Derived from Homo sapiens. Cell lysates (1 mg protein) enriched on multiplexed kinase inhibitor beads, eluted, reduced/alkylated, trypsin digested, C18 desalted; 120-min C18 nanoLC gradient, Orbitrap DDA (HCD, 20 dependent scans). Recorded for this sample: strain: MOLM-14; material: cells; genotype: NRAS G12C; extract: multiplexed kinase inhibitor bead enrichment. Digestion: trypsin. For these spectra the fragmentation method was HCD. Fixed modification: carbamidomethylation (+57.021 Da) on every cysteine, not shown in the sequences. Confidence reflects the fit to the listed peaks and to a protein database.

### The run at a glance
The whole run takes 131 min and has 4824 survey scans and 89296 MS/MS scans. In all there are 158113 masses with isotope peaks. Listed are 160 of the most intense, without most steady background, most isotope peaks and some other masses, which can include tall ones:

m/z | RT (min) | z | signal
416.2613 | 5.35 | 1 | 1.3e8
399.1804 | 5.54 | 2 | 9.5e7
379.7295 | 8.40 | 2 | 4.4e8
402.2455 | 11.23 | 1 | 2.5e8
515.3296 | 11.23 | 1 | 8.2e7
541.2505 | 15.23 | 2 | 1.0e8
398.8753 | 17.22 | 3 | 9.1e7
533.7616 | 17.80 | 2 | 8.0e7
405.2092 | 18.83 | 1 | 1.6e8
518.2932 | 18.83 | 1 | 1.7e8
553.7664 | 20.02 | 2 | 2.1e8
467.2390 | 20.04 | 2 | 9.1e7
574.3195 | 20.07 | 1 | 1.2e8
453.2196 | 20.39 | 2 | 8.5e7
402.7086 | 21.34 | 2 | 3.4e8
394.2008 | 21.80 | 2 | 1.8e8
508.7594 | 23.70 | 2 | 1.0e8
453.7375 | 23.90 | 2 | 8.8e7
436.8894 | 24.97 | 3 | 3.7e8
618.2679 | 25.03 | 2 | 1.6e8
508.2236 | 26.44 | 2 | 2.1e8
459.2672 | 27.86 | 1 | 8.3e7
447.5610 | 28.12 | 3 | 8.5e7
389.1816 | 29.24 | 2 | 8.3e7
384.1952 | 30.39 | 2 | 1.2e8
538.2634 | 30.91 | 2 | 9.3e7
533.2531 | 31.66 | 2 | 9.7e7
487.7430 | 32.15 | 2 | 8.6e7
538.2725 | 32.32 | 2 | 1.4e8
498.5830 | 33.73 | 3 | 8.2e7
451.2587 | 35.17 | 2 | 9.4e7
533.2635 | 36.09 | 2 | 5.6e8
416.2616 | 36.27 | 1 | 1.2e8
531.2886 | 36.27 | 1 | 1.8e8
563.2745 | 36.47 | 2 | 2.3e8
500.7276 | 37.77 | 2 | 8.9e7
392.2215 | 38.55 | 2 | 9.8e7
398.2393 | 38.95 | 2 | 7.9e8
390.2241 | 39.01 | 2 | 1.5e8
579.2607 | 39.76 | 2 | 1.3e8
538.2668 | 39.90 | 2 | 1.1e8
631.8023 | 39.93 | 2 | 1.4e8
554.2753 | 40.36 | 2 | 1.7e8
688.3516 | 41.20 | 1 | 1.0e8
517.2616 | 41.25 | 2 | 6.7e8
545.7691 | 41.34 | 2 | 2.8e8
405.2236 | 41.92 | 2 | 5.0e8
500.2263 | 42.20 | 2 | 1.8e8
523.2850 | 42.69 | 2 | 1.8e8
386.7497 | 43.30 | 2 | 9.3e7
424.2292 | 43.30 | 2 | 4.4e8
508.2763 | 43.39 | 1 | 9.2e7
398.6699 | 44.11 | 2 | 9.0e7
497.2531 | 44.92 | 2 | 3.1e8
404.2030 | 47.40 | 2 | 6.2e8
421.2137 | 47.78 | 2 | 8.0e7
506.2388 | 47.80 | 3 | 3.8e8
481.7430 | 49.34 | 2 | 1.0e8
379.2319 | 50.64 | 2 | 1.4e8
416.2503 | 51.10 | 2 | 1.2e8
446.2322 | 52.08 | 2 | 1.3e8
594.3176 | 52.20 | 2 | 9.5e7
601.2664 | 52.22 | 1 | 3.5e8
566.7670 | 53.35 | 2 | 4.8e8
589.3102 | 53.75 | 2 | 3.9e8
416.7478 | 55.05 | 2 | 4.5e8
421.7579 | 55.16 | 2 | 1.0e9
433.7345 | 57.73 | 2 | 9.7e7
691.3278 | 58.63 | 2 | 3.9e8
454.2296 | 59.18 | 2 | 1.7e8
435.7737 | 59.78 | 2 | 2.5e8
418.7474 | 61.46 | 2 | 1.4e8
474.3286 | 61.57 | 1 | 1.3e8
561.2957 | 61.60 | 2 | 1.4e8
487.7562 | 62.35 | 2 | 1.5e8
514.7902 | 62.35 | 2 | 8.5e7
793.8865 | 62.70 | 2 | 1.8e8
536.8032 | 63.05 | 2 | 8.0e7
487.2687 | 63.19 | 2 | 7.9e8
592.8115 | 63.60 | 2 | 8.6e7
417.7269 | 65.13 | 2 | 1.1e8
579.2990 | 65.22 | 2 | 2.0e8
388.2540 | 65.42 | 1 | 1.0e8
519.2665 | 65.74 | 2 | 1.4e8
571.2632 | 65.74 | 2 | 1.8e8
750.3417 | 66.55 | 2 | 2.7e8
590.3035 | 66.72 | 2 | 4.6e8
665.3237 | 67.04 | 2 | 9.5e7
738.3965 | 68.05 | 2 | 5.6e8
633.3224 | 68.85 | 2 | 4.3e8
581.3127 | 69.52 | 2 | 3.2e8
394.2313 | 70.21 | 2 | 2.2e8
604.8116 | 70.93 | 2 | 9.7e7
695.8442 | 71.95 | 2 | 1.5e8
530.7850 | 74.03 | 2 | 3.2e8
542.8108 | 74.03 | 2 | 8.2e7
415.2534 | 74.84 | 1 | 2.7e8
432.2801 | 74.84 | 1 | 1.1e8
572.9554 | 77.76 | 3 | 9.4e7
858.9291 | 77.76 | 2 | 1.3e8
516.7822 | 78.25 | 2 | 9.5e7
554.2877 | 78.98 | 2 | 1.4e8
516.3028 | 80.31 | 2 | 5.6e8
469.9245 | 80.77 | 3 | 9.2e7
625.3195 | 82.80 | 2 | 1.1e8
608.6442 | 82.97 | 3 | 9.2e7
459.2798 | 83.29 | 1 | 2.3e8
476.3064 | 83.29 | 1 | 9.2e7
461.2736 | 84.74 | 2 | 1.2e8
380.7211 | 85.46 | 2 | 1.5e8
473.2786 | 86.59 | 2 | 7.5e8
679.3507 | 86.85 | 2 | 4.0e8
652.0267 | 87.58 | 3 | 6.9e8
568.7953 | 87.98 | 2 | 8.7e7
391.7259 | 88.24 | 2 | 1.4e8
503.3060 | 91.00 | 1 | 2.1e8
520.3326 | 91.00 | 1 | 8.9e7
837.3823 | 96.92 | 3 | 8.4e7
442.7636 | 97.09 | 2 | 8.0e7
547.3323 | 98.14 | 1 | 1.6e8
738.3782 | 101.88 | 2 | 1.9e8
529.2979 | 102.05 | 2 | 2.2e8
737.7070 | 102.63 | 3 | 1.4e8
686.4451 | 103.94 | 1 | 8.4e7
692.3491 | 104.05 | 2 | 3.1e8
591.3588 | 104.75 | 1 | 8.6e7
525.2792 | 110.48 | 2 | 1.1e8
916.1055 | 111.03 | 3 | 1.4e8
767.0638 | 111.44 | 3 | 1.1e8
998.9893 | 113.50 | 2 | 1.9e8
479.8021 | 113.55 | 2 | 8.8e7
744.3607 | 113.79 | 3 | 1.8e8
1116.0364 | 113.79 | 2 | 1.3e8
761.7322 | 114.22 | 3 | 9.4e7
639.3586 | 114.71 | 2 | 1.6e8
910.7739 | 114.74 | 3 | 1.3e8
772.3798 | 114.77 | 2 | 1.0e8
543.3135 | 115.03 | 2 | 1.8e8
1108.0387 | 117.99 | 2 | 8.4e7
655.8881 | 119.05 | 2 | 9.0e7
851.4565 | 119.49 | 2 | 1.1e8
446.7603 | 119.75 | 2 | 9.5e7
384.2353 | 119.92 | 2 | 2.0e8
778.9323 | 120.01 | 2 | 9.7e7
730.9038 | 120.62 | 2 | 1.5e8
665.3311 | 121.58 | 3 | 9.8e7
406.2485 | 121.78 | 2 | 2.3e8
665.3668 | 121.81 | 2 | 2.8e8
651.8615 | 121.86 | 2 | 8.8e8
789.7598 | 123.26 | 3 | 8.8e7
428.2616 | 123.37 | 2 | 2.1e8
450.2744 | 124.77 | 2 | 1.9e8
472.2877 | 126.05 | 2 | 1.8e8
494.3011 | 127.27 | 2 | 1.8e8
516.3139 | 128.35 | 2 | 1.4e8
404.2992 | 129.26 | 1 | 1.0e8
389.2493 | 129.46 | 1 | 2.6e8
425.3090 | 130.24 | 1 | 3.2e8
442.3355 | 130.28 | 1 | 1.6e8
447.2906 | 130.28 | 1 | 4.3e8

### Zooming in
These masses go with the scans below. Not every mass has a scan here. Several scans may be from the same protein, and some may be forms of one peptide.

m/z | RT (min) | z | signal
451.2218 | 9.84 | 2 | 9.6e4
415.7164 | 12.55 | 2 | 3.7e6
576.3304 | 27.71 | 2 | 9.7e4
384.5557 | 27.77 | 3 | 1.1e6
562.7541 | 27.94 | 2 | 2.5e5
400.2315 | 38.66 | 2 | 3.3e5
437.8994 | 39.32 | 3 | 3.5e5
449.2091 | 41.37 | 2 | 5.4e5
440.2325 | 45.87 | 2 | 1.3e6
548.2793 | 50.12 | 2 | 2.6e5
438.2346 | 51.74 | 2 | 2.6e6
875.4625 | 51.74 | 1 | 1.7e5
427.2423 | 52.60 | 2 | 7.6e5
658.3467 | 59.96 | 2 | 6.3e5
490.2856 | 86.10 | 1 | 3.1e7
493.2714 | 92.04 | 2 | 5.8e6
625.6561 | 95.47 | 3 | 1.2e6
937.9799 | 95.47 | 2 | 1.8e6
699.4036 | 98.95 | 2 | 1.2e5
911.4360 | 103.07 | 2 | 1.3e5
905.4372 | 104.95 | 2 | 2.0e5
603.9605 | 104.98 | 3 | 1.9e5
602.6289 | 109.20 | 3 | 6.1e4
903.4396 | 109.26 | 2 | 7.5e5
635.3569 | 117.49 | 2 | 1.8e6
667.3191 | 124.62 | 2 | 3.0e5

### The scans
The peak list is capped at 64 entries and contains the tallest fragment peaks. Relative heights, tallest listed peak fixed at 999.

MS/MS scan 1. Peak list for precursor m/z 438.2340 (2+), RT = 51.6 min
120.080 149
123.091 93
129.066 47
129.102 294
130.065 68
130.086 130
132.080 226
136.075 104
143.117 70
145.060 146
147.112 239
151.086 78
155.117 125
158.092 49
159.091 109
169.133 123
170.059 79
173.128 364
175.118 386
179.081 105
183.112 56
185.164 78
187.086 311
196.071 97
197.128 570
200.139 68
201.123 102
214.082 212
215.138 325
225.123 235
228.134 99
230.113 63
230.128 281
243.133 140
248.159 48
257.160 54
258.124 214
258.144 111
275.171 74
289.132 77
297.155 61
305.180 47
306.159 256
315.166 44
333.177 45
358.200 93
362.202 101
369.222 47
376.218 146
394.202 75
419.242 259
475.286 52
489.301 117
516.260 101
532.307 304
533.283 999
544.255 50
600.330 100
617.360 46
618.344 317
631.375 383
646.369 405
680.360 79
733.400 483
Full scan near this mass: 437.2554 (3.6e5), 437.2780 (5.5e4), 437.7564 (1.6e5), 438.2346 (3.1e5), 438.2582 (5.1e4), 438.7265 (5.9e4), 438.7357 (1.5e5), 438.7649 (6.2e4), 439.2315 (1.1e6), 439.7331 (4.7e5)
Interpreted peaks:
618.34	y5+
129.10	y1-H2O+
230.13	a2+
147.11	y1+
258.12	b2+
376.22	y3+
130.09	y1-NH3+
489.30	y4+
258.14	y2-NH3+
159.09	imm W
600.33	y5-H2O+
394.20	y6-NH3++
275.17	y2+
257.16	y2-H2O+
Leading candidate: AWELTQK [99%]

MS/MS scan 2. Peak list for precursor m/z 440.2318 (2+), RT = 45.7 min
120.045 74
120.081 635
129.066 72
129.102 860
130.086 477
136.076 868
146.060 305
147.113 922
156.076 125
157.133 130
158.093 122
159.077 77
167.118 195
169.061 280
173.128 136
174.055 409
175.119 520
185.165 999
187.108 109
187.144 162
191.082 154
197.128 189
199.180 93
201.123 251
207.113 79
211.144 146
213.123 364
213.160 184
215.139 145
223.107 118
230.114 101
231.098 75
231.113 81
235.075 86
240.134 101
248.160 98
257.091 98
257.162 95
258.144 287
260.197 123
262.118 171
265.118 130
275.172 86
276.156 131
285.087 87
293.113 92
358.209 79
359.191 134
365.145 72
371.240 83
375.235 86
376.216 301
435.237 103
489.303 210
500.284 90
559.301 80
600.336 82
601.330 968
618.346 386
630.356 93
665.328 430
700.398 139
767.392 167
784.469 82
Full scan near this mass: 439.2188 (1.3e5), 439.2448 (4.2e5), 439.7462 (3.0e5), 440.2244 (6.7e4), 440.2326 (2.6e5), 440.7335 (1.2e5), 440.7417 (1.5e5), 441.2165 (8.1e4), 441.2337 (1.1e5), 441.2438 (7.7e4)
Relative to scan 1, the neutral mass is about 4.00 Da heavier. The peaks in common include that scan's y1+, y2+, y3+, y4+ and y5+. Shifted by that mass: scan 1's b2+ to 262.12.
Interpreted peaks:
147.11	y1+
129.10	y1-H2O+
130.09	y1-NH3+
618.35	y5+
376.22	y3+
258.14	y2-NH3+
489.30	y4+
262.12	b2+
359.19	y3-NH3+
257.16	y2-H2O+
275.17	y2+
600.34	y5-H2O+
358.21	y3-H2O+
Leading candidate: AW[Trp->Kynurenin]ELTQK [90%]

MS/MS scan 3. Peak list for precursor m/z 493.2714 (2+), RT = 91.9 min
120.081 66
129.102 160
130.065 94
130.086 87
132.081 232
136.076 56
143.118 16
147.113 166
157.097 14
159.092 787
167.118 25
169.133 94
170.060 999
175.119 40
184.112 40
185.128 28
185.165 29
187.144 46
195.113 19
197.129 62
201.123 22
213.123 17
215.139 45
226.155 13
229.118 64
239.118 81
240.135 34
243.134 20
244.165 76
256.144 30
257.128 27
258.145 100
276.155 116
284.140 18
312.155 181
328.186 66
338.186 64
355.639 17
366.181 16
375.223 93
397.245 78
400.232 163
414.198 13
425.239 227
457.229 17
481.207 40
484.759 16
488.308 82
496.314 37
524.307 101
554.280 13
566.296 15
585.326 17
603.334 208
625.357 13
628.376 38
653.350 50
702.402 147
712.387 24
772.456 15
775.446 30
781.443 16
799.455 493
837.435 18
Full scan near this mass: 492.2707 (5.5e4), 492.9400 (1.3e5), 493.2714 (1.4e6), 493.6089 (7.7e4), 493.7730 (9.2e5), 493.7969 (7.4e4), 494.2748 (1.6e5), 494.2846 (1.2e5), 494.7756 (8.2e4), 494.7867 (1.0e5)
Interpreted peaks:
159.09	imm W
799.46	y7+
425.24	int(PVDL)
603.33	y5+
312.16	int(PVD)
147.11	y1+
400.23	y7++
129.10	y1-H2O+
702.40	y6+
276.16	y2+
524.31	int(PVDLV)
258.15	y2-H2O+
169.13	int(PV-CO)
375.22	y3+
130.09	y1-NH3+
488.31	y4+
328.19	int(VDL)
229.12	int(DL)
197.13	int(PV)
653.35	int(PVDLVE)
256.14	a2+
201.12	int(DL-CO)
284.14	b2+
457.23	int(DLVE)
585.33	y5-H2O+
484.76	p-NH3++
781.44	y7-H2O+
Leading candidate: WPVDLVEK [99%]

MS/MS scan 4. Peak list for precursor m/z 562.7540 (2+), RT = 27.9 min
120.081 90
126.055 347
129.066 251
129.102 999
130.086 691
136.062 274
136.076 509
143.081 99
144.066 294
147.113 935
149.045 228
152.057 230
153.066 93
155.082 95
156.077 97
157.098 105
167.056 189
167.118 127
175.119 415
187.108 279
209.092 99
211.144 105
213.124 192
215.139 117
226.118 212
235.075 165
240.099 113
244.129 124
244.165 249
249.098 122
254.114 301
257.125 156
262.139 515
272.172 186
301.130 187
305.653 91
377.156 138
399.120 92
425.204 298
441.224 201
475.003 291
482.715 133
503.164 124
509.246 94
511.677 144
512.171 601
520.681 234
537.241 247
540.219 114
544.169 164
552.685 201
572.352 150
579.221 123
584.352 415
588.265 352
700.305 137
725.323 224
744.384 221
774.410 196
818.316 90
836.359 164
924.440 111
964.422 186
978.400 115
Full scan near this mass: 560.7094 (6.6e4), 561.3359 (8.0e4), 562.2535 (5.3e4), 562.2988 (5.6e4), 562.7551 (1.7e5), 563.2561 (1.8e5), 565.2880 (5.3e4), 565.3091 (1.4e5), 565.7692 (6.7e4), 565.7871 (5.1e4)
Interpreted peaks:
129.10	y1-H2O+
147.11	y1+
130.09	y1-NH3+
262.14	y2+
136.08	imm Y
588.27	y4+
254.11	b2-H2O+
425.20	y3+
144.07	b1+
537.24	b4+
725.32	y5+
964.42	y7-NH3+
836.36	y6-NH3+
700.31	b5+
482.72	y7-NH3++
244.13	a2+
579.22	int(HYYD)
978.40	b7+
509.25	a4+
Leading candidate: [Acetyl]-TQQHYYDK [90%]

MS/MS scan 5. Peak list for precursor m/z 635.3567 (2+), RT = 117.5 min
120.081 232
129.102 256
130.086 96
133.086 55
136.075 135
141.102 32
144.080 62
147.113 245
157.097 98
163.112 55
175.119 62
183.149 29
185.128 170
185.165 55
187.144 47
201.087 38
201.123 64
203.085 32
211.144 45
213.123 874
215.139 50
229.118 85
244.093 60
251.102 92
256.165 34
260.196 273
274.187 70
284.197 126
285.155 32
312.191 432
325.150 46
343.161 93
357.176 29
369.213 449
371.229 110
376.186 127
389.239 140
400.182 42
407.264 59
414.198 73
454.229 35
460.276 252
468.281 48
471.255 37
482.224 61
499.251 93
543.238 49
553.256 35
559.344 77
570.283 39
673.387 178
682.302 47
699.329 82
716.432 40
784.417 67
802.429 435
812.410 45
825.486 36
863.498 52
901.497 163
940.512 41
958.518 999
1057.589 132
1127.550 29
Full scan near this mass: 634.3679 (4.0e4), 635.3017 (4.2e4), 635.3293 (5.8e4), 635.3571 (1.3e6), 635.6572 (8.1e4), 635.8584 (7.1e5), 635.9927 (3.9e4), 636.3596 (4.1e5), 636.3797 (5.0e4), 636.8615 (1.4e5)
Interpreted peaks:
958.52	y9+
213.12	b2+
369.21	b4+
802.43	y7+
312.19	b3+
260.20	y2+
129.10	y1-H2O+
460.28	y4+
147.11	y1+
673.39	y6+
185.13	a2+
901.50	y8+
389.24	y3+
1057.59	y10+
284.20	a3+
371.23	y3-H2O+
157.10	int(VG)
130.09	y1-NH3+
343.16	int(VEN)
229.12	int(VE)
559.34	y5+
414.20	int(ENVA)
784.42	y7-H2O+
201.12	int(VE-CO)
244.09	int(EN)
468.28	b5+
325.15	int(VEN-H2O)
400.18	int(GVEN)
940.51	y9-H2O+
201.09	int(AE)
471.26	y9-NH3++
256.17	int(VGV)
285.16	int(NVA)
Leading candidate: [Acetyl]-GIVGVENVAELK [90%]

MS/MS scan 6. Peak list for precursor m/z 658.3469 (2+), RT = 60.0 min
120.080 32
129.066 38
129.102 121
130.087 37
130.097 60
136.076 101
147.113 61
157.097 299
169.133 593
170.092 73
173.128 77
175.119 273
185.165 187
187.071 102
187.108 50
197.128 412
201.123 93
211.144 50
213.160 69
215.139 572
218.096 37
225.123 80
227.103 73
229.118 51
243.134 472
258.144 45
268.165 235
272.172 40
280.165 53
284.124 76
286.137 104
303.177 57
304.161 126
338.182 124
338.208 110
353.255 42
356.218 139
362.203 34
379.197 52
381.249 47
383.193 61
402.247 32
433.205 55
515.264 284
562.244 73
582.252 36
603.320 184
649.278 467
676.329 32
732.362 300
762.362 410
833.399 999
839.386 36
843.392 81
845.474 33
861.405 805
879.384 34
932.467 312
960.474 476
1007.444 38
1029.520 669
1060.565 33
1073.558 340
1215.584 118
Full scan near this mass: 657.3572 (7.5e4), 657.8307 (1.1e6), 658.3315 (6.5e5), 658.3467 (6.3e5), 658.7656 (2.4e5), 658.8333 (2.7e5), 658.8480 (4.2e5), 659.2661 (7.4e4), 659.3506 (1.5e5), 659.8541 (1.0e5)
Interpreted peaks:
861.41	y7+
215.14	a2+
960.47	y8+
243.13	b2+
1073.56	y9+
732.36	y6+
175.12	y1+
603.32	y5+
356.22	b3+
338.21	b3-H2O+
843.39	y7-H2O+
225.12	b2-H2O+
303.18	y2+
402.25	y3+
Leading candidate: EILVEESNVQR [99%]
Looks chimeric with: VGEPVALSEEER, charge 2, m/z 657.83; its peaks: b2+ 157.10, b3+ 286.14, y2+ 304.16, b4+ 383.19, y3+ 433.21, y4+ 562.24, y5+ 649.28, y6+ 762.36, y7+ 833.40, y8+ 932.47, y9+ 1029.52, y11+ 1215.58

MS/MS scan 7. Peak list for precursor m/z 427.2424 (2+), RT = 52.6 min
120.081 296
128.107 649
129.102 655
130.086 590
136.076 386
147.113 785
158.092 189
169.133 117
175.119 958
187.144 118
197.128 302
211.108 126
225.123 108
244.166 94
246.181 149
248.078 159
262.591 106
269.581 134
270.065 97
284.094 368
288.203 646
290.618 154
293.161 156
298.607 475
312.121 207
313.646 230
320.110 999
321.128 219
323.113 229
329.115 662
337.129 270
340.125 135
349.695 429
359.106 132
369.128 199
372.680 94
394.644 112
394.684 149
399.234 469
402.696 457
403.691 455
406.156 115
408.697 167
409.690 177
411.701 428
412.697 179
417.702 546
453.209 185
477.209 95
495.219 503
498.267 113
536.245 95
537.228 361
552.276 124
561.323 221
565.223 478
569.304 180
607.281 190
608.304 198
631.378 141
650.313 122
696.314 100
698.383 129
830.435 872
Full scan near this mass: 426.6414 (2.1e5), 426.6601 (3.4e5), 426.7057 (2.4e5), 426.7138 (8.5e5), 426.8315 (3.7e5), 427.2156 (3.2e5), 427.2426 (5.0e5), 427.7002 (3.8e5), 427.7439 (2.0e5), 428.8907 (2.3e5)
Interpreted peaks:
147.11	y1+
129.10	y1-H2O+
128.11	a1+
130.09	y1-NH3+
495.22	b4+
349.70	y6++
561.32	y5+
608.30	b5+
453.21	int(HSDI)
293.16	b2+
246.18	y2+
340.13	int(HSD)
698.38	y6+
477.21	b4-H2O+
Leading candidate: [Acetyl]-IHSDIVK [85%]

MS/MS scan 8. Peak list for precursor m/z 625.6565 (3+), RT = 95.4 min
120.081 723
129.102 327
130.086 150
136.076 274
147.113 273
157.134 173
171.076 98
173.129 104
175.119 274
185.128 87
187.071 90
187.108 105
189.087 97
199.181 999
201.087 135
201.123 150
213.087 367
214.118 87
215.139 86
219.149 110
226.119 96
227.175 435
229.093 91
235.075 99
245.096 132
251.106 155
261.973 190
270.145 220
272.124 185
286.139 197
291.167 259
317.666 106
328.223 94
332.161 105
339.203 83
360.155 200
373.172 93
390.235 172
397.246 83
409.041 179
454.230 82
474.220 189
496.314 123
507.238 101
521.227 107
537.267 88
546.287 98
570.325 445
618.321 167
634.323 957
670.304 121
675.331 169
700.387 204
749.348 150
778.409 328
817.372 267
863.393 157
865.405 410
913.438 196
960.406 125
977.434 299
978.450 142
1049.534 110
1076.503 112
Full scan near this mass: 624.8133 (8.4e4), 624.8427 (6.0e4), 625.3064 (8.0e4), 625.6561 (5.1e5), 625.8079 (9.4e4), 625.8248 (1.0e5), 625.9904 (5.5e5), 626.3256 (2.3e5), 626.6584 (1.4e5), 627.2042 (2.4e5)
Interpreted peaks:
199.18	a2+
634.32	y6+
570.33	y6-CH4SO+
227.18	b2+
129.10	y1-H2O+
977.43	y9+
147.11	y1+
291.17	y3+
700.39	b7+
286.14	int(VAD)
913.44	y9-CH4SO+
390.24	y4+
863.39	y8+
130.09	y1-NH3+
749.35	y7+
960.41	y9-NH3+
496.31	b5-H2O+
1076.50	y10+
317.67	y6++
187.11	y4-NH3++
328.22	b3+
373.17	int(SVAD)
537.27	y5+
397.25	b4-H2O+
Leading candidate: LITSVADVVNNDPM[Oxidation]VGSK [99%]

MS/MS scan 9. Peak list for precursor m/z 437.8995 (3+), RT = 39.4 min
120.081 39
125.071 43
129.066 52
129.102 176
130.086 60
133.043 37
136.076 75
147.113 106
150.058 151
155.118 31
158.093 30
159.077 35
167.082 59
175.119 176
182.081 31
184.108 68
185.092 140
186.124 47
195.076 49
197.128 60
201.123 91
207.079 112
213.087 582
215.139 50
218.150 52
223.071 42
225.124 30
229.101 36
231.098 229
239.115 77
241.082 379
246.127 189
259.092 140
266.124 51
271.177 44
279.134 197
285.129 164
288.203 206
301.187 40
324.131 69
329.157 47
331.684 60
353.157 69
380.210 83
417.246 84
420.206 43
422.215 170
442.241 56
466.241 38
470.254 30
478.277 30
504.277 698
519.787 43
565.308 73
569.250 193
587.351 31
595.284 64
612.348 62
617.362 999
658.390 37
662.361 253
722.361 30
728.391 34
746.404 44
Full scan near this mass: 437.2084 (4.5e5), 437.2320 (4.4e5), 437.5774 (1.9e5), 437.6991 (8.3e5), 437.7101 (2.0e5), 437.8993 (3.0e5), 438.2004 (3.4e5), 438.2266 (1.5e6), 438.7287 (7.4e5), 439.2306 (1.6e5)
Interpreted peaks:
246.13	a2+
129.10	y1-H2O+
147.11	y1+
201.12	y2-NH3+
130.09	y1-NH3+
218.15	y2+
519.79	y11++
133.04	a1+
658.39	y7+
587.35	y6+
470.25	y10++
Leading candidate: CIVGSHAVNGVAK [75%]

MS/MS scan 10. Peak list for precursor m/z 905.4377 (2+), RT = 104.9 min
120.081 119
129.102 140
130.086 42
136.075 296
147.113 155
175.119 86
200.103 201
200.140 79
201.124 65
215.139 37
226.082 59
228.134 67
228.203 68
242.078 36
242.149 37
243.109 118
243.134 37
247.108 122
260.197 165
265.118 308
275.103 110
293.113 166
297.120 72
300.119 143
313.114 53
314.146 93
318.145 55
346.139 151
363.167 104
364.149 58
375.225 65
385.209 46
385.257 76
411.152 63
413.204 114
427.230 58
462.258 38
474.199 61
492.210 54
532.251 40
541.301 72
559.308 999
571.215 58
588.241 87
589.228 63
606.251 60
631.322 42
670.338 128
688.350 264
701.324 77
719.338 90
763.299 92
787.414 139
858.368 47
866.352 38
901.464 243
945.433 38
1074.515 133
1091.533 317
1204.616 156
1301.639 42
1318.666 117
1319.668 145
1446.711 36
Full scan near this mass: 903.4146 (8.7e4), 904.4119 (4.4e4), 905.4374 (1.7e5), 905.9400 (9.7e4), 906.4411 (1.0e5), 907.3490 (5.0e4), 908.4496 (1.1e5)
Interpreted peaks:
559.31	y5+
1091.53	y9+
265.12	a2+
136.08	imm Y
688.35	y6+
901.46	y8+
200.10	int(AQ)
293.11	b2+
260.20	y2+
1204.62	y10+
147.11	y1+
346.14	b3-H2O+
1319.67	y11+ M+1
300.12	int(PSD)
129.10	y1-H2O+
787.41	y7+
1074.52	y9-NH3+
670.34	y6-H2O+
243.11	int(QN)
1318.67	y11+
413.20	int(VEPS)
275.10	b2-H2O+
363.17	int(YAQ)
314.15	int(AQN)
719.34	b6+
588.24	b5-H2O+
200.14	int(NI-CO)
701.32	b6-H2O+
541.30	y5-H2O+
228.13	int(NI)
375.23	y3+
589.23	b5-NH3+
474.20	b4-H2O+
606.25	b5+
427.23	int(AQNI)
364.15	b3+
492.21	b4+
385.21	y7-H2O++
1301.64	y11-NH3+
130.09	y1-NH3+
532.25	int(NIW[Trp->Kynurenin]N)
462.26	y4+
1446.71	y12+
Leading candidate: EYAQNIW[Trp->Kynurenin]NVEPSDLK [90%]

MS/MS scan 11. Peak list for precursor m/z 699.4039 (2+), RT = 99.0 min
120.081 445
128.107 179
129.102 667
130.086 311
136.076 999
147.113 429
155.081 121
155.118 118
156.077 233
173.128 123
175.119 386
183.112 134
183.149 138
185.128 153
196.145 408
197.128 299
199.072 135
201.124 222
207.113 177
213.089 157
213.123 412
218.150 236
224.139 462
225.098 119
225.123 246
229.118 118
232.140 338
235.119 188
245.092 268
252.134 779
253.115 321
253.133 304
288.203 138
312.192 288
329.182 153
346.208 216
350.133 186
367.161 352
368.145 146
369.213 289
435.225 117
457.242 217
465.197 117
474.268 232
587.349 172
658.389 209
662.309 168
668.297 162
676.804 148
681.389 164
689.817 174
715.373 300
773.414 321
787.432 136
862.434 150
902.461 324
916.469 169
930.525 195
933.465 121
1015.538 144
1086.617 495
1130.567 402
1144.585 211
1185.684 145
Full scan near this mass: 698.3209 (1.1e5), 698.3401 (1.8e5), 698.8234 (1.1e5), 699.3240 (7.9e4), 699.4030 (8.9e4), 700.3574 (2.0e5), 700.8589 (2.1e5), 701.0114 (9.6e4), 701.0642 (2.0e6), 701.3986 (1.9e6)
Interpreted peaks:
129.10	y1-H2O+
1086.62	y10+
147.11	y1+
213.12	b2+
130.09	y1-NH3+
369.21	b4+
312.19	b3+
930.53	y8+
185.13	a2+
1185.68	y11+
Leading candidate: [Acetyl]-GIVGVENVAELKK [30%]

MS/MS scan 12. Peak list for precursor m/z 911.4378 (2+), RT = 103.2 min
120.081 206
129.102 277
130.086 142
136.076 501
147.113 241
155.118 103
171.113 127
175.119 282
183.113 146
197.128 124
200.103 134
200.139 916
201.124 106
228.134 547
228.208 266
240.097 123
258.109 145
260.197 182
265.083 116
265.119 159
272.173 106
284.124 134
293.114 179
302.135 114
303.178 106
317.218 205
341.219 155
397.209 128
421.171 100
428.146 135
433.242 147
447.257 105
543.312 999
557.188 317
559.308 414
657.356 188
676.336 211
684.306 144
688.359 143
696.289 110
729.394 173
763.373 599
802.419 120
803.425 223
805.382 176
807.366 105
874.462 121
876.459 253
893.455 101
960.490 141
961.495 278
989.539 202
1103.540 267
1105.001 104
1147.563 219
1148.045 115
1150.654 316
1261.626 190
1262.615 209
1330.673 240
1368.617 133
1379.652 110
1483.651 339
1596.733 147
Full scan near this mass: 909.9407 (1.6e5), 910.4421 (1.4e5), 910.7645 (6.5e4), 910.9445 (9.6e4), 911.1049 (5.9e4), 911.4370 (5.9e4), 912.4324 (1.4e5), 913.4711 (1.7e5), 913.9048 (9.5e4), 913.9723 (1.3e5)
Against scan 10, the neutral mass is about 12.00 Da heavier. Recurring here: that scan's b2+, y1+, y2+, y5+ and y6+. Moved by the same mass: scan 10's y9+ to 1103.54, y11+ to 1330.67.
Interpreted peaks:
136.08	imm Y
559.31	y5+
129.10	y1-H2O+
1103.54	y9+
147.11	y1+
1330.67	y11+
260.20	y2+
293.11	b2+
265.12	a2+
688.36	y6+
130.09	y1-NH3+
Leading candidate: EYAQNIW[Oxidation]NVEPSDLK [60%]

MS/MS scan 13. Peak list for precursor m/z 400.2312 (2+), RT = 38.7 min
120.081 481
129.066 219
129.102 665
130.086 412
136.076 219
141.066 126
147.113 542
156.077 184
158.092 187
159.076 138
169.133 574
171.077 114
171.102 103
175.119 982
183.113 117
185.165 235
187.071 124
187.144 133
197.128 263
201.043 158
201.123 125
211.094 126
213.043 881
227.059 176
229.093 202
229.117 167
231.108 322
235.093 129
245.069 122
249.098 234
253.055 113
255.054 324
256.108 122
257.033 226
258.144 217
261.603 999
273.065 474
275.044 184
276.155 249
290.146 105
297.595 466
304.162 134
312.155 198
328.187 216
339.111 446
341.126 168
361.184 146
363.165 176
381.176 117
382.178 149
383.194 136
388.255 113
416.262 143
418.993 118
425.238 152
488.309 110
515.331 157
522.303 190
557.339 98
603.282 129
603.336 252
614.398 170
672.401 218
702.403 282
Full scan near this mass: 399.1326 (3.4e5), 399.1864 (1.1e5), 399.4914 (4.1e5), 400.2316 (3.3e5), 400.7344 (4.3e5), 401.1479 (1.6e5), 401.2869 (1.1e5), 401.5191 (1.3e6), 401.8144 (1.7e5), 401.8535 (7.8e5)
Relative to scan 3, this peptide measures about 186.08 Da lighter. Recurring here: scan 3's y1+, y2+, y4+, y5+ and y6+.
Interpreted peaks:
129.10	y1-H2O+
169.13	a2+
147.11	y1+
130.09	y1-NH3+
702.40	y6+
197.13	b2+
603.34	y5+
276.16	y2+
258.14	y2-H2O+
328.19	int(VDL)
312.16	b3+
425.24	b4+
488.31	y4+
Leading candidate: PVDLVEK [99%]

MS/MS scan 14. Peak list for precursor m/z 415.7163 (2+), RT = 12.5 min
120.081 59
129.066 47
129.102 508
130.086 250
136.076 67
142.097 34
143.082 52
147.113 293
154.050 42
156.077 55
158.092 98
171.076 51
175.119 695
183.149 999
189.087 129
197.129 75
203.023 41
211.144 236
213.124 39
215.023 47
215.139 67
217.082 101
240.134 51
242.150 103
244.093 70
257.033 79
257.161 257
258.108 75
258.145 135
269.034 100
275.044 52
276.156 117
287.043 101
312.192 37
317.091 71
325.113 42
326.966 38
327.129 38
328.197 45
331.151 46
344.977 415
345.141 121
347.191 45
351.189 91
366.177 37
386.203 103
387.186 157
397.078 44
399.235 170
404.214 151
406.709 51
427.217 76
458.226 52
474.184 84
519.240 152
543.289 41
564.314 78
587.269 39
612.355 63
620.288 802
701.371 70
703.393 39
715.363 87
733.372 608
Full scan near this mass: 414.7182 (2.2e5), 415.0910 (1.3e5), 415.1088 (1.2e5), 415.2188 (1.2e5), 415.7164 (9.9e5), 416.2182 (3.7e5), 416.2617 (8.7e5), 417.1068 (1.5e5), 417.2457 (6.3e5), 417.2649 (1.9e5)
Interpreted peaks:
183.15	a2+
620.29	y5+
733.37	y6+
129.10	y1-H2O+
147.11	y1+
130.09	y1-NH3+
211.14	b2+
387.19	y3-NH3+
519.24	y4+
404.21	y3+
258.15	y2-H2O+
189.09	int(TD-CO)
345.14	int(TDQ)
276.16	y2+
386.20	y3-H2O+
217.08	int(TD)
715.36	y6-H2O+
474.18	int(TDQE)
427.22	b4+
258.11	int(QE)
197.13	int(LT-H2O)
244.09	int(DQ)
215.14	int(LT)
458.23	int(LTDQ)
406.71	p-H2O++
327.13	int(TDQ-H2O)
312.19	b3+
Leading candidate: PLTDQEK [99%]

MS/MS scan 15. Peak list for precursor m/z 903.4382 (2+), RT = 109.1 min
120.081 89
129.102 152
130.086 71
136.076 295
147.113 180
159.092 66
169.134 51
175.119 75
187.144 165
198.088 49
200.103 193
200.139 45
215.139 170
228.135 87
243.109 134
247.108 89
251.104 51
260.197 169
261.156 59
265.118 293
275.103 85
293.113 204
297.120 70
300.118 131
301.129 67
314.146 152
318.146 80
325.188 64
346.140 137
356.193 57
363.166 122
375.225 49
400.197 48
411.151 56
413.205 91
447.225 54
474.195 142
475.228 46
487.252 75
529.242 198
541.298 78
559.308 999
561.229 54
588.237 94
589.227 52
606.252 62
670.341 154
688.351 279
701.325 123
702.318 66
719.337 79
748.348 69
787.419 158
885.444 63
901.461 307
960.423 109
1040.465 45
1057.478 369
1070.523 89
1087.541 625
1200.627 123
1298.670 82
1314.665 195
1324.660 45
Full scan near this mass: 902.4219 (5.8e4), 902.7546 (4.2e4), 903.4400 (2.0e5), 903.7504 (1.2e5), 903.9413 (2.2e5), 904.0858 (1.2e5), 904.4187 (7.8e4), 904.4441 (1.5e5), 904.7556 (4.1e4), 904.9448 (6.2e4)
Compared with scan 10, the neutral mass is about 4.00 Da lighter. Shared peaks include scan 10's b6+, y1+, y2+, y3+, y5+, y6+, y7+ and y8+. Shifted by that mass: scan 10's y9+ to 1087.54, y10+ to 1200.63, y11+ to 1314.67.
Interpreted peaks:
559.31	y5+
1087.54	y9+
901.46	y8+
136.08	imm Y
265.12	a2+
688.35	y6+
293.11	b2+
529.24	int(WNVE)
1314.67	y11+
200.10	int(AQ)
147.11	y1+
260.20	y2+
787.42	y7+
670.34	y6-H2O+
314.15	int(AQN)
129.10	y1-H2O+
474.20	b4-H2O+
346.14	b3-H2O+
243.11	int(QN)
300.12	int(PSD)
701.33	b6-H2O+
1200.63	y10+
363.17	int(YAQ)
588.24	b5-H2O+
413.21	int(VEPS)
1070.52	y9-NH3+
228.14	int(NI)
275.10	b2-H2O+
719.34	b6+
541.30	y5-H2O+
130.09	y1-NH3+
301.13	int(WN)
159.09	imm W
606.25	b5+
356.19	int(QNI)
589.23	b5-NH3+
375.23	y3+
400.20	int(WNV)
200.14	int(NI-CO)
Leading candidate: EYAQNIWNVEPSDLK [99%]
Looks chimeric with: TLMTPVQNLEQSYM[Oxidation]PPDSSSPENK, charge 3, m/z 903.75; its peaks: b2+ 215.14, y2+ 261.16, b4+ 447.23, y4+ 487.25, y7+ 748.35, b8+ 885.44, y9+ 960.42, y10+ 1057.48

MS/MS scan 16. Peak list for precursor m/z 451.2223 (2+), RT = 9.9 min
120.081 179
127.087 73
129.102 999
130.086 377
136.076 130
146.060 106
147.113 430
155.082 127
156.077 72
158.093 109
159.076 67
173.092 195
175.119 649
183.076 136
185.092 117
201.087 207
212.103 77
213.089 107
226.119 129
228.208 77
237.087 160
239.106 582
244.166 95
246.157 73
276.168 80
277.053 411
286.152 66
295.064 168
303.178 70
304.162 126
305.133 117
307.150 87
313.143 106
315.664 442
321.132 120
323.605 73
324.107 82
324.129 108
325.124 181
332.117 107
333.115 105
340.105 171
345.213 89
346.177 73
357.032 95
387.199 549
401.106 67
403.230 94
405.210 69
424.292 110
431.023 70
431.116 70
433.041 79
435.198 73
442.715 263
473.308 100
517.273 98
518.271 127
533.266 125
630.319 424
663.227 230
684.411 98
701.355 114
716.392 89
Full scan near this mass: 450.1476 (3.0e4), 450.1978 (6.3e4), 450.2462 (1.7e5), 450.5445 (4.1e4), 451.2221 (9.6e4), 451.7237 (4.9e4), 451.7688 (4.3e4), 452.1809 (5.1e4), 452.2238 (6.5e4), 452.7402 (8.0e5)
Interpreted peaks:
175.12	y1+
387.20	y3-H2O+
315.66	y5++
630.32	y5+
442.72	p-NH3++
201.09	b2+
173.09	a2+
183.08	b2-H2O+
533.27	y4+
701.36	y6+
158.09	y1-NH3+
307.15	y5-NH3++
276.17	y2+
405.21	y3+
Leading candidate: EAAPQETR [99%]

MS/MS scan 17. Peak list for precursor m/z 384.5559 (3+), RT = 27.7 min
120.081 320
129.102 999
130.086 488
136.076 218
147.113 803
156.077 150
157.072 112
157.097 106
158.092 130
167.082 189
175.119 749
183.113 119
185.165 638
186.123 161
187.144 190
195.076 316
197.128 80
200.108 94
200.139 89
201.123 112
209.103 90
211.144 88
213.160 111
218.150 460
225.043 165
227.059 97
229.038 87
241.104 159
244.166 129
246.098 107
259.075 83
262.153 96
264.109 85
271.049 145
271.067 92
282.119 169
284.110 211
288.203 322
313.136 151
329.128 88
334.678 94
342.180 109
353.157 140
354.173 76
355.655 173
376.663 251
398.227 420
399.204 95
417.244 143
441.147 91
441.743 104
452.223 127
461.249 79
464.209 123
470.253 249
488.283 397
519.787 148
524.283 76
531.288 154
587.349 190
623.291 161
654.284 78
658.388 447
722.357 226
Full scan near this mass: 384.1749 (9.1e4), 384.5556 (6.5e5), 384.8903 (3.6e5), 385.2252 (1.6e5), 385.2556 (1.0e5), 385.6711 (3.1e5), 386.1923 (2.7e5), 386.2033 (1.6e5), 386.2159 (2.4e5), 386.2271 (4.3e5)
Interpreted peaks:
129.10	y1-H2O+
147.11	y1+
185.17	a2+
130.09	y1-NH3+
218.15	y2+
658.39	y7+
398.23	y8++
488.28	y5+
470.25	y10++
587.35	y6+
282.12	int(GSH)
519.79	y11++
353.16	int(GSHA)
201.12	y2-NH3+
213.16	b2+
342.18	int(AVNG)
441.74	y9++
200.14	y2-H2O+
264.11	int(GSH-H2O)
461.25	y10-H2O++
Leading candidate: IVGSHAVNGVAK [99%]

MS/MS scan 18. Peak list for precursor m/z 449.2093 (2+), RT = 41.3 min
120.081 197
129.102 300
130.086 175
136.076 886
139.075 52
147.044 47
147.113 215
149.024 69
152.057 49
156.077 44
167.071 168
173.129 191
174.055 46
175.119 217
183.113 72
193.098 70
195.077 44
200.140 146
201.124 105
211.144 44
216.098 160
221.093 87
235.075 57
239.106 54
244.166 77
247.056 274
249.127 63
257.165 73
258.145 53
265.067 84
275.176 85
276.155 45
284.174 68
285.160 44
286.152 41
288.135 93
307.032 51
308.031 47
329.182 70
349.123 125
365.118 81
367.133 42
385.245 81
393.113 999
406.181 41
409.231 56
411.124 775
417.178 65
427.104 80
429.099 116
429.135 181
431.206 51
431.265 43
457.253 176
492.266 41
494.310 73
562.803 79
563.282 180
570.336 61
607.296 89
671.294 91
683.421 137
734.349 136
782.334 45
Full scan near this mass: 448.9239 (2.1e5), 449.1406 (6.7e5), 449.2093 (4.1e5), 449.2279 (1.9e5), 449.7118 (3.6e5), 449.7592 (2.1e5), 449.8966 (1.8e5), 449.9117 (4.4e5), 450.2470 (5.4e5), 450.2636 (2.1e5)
Interpreted peaks:
136.08	imm Y
129.10	y1-H2O+
147.11	y1+
563.28	y4+
130.09	y1-NH3+
734.35	y6+
221.09	b2+
193.10	a2+
417.18	int(PW[Trp->Kynurenin]E)
258.15	y2-H2O+
276.16	y2+
Leading candidate: YGNPW[Trp->Kynurenin]EK [75%]

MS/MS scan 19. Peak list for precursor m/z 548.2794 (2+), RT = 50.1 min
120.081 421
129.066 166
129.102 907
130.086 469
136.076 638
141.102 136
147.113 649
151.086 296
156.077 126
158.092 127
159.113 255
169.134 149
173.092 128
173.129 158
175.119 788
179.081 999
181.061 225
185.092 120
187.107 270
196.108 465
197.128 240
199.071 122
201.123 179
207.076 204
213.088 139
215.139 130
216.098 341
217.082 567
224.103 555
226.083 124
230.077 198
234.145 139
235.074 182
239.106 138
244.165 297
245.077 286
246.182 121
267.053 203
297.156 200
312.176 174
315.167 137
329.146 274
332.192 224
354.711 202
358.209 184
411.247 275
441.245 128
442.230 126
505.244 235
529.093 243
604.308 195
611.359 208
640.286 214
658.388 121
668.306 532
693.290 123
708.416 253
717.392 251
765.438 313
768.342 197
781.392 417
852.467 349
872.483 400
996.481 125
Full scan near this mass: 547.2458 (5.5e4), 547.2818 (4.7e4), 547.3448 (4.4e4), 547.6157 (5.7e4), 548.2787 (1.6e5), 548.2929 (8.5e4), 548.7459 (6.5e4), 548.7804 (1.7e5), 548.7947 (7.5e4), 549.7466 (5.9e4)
Interpreted peaks:
129.10	y1-H2O+
147.11	y1+
136.08	imm Y
668.31	y5+
130.09	y1-NH3+
781.39	y6+
244.17	y2+
187.11	b2+
159.11	a2+
717.39	y6-CH4SO+
505.24	y4+
297.16	b3-H2O+
604.31	y5-CH4SO+
358.21	y3+
315.17	b3+
441.25	y4-CH4SO+
996.48	y8+
Leading candidate: VSQLYM[Oxidation]NPK [99%]

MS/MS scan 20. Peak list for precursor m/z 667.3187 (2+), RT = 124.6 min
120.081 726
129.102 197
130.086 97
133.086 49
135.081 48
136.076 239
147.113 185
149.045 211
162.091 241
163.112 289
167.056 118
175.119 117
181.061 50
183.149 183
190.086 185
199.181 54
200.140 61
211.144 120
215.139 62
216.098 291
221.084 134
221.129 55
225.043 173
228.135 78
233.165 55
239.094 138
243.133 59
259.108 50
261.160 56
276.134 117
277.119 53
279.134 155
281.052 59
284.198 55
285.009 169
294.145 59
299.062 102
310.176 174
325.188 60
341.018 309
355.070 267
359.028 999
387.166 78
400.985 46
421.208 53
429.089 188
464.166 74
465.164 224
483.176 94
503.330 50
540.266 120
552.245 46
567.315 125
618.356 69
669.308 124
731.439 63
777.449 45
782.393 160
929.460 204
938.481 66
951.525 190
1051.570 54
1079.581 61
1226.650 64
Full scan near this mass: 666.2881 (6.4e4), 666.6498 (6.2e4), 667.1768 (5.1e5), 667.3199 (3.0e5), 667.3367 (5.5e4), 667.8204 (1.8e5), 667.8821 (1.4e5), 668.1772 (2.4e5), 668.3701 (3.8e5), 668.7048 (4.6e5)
Interpreted peaks:
120.08	imm F
162.09	a1+
136.08	imm Y
929.46	y7+
129.10	y1-H2O+
147.11	y1+
190.09	b1+
310.18	y2+
782.39	y6+
669.31	y5+
540.27	y4+
130.09	y1-NH3+
387.17	b3-H2O+
277.12	b2+
421.21	y3-H2O+
259.11	b2-H2O+
552.25	b4+
Leading candidate: [Acetyl]-FSQFLETEYK [90%]

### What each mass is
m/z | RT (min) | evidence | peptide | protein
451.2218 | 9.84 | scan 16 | EAAPQETR | PPP4C
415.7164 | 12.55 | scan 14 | PLTDQEK | PYGL
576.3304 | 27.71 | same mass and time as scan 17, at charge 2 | IVGSHAVNGVAK | PYGL
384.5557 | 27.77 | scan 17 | IVGSHAVNGVAK | PYGL
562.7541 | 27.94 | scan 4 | [Acetyl]-TQQHYYDK | PYGL
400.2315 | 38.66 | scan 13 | PVDLVEK | PYGL
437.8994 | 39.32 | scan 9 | CIVGSHAVNGVAK (uncertain) | PYGL, if the peptide is right
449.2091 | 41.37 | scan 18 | YGNPW[Trp->Kynurenin]EK (uncertain) | PYGL (or a close relative), if the peptide is right
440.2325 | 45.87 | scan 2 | AW[Trp->Kynurenin]ELTQK | PYGL
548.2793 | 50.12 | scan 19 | VSQLYM[Oxidation]NPK | PYGL
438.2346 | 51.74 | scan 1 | AWELTQK | PYGL
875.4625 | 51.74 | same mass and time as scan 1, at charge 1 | AWELTQK | PYGL
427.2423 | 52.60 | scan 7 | [Acetyl]-IHSDIVK | PYGL
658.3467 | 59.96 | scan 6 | EILVEESNVQR | PPP4C
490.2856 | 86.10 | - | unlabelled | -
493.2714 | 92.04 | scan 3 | WPVDLVEK | PYGL
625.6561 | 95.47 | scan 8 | LITSVADVVNNDPM[Oxidation]VGSK | PYGL
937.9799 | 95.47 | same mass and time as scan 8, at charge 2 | LITSVADVVNNDPM[Oxidation]VGSK | PYGL
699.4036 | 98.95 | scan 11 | [Acetyl]-GIVGVENVAELKK (only a guess) | PYGL, if the peptide is right
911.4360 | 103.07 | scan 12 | EYAQNIW[Oxidation]NVEPSDLK (uncertain) | PYGL, if the peptide is right
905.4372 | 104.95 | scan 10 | EYAQNIW[Trp->Kynurenin]NVEPSDLK | PYGL
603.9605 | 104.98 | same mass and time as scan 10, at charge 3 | EYAQNIW[Trp->Kynurenin]NVEPSDLK | PYGL
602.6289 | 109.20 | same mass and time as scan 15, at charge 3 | EYAQNIWNVEPSDLK | PYGL
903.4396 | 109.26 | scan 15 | EYAQNIWNVEPSDLK | PYGL
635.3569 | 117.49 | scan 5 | [Acetyl]-GIVGVENVAELK | PYGL
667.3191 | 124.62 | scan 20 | [Acetyl]-FSQFLETEYK | PYGL

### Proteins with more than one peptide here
- Scans 1, 2, 3, 4, 5, 7, 8, 10, 13, 14, 15, 17, 19 and 20: 12 peptides of Glycogen phosphorylase, liver form (PYGL, P06737). These scans cover residues 4-10, 18-29, 71-78, 365-371, 388-395, 447-465, 546-555, 623-640, 788-796 and 820-834 of its 847 residues. Scans 9, 11, 12 and 18 may belong here too.
- Scans 6 and 16: 2 peptides of Serine/threonine-protein phosphatase 4 catalytic subunit (PPP4C, P60510). These scans cover residues 34-44 and 287-294 of its 307 residues.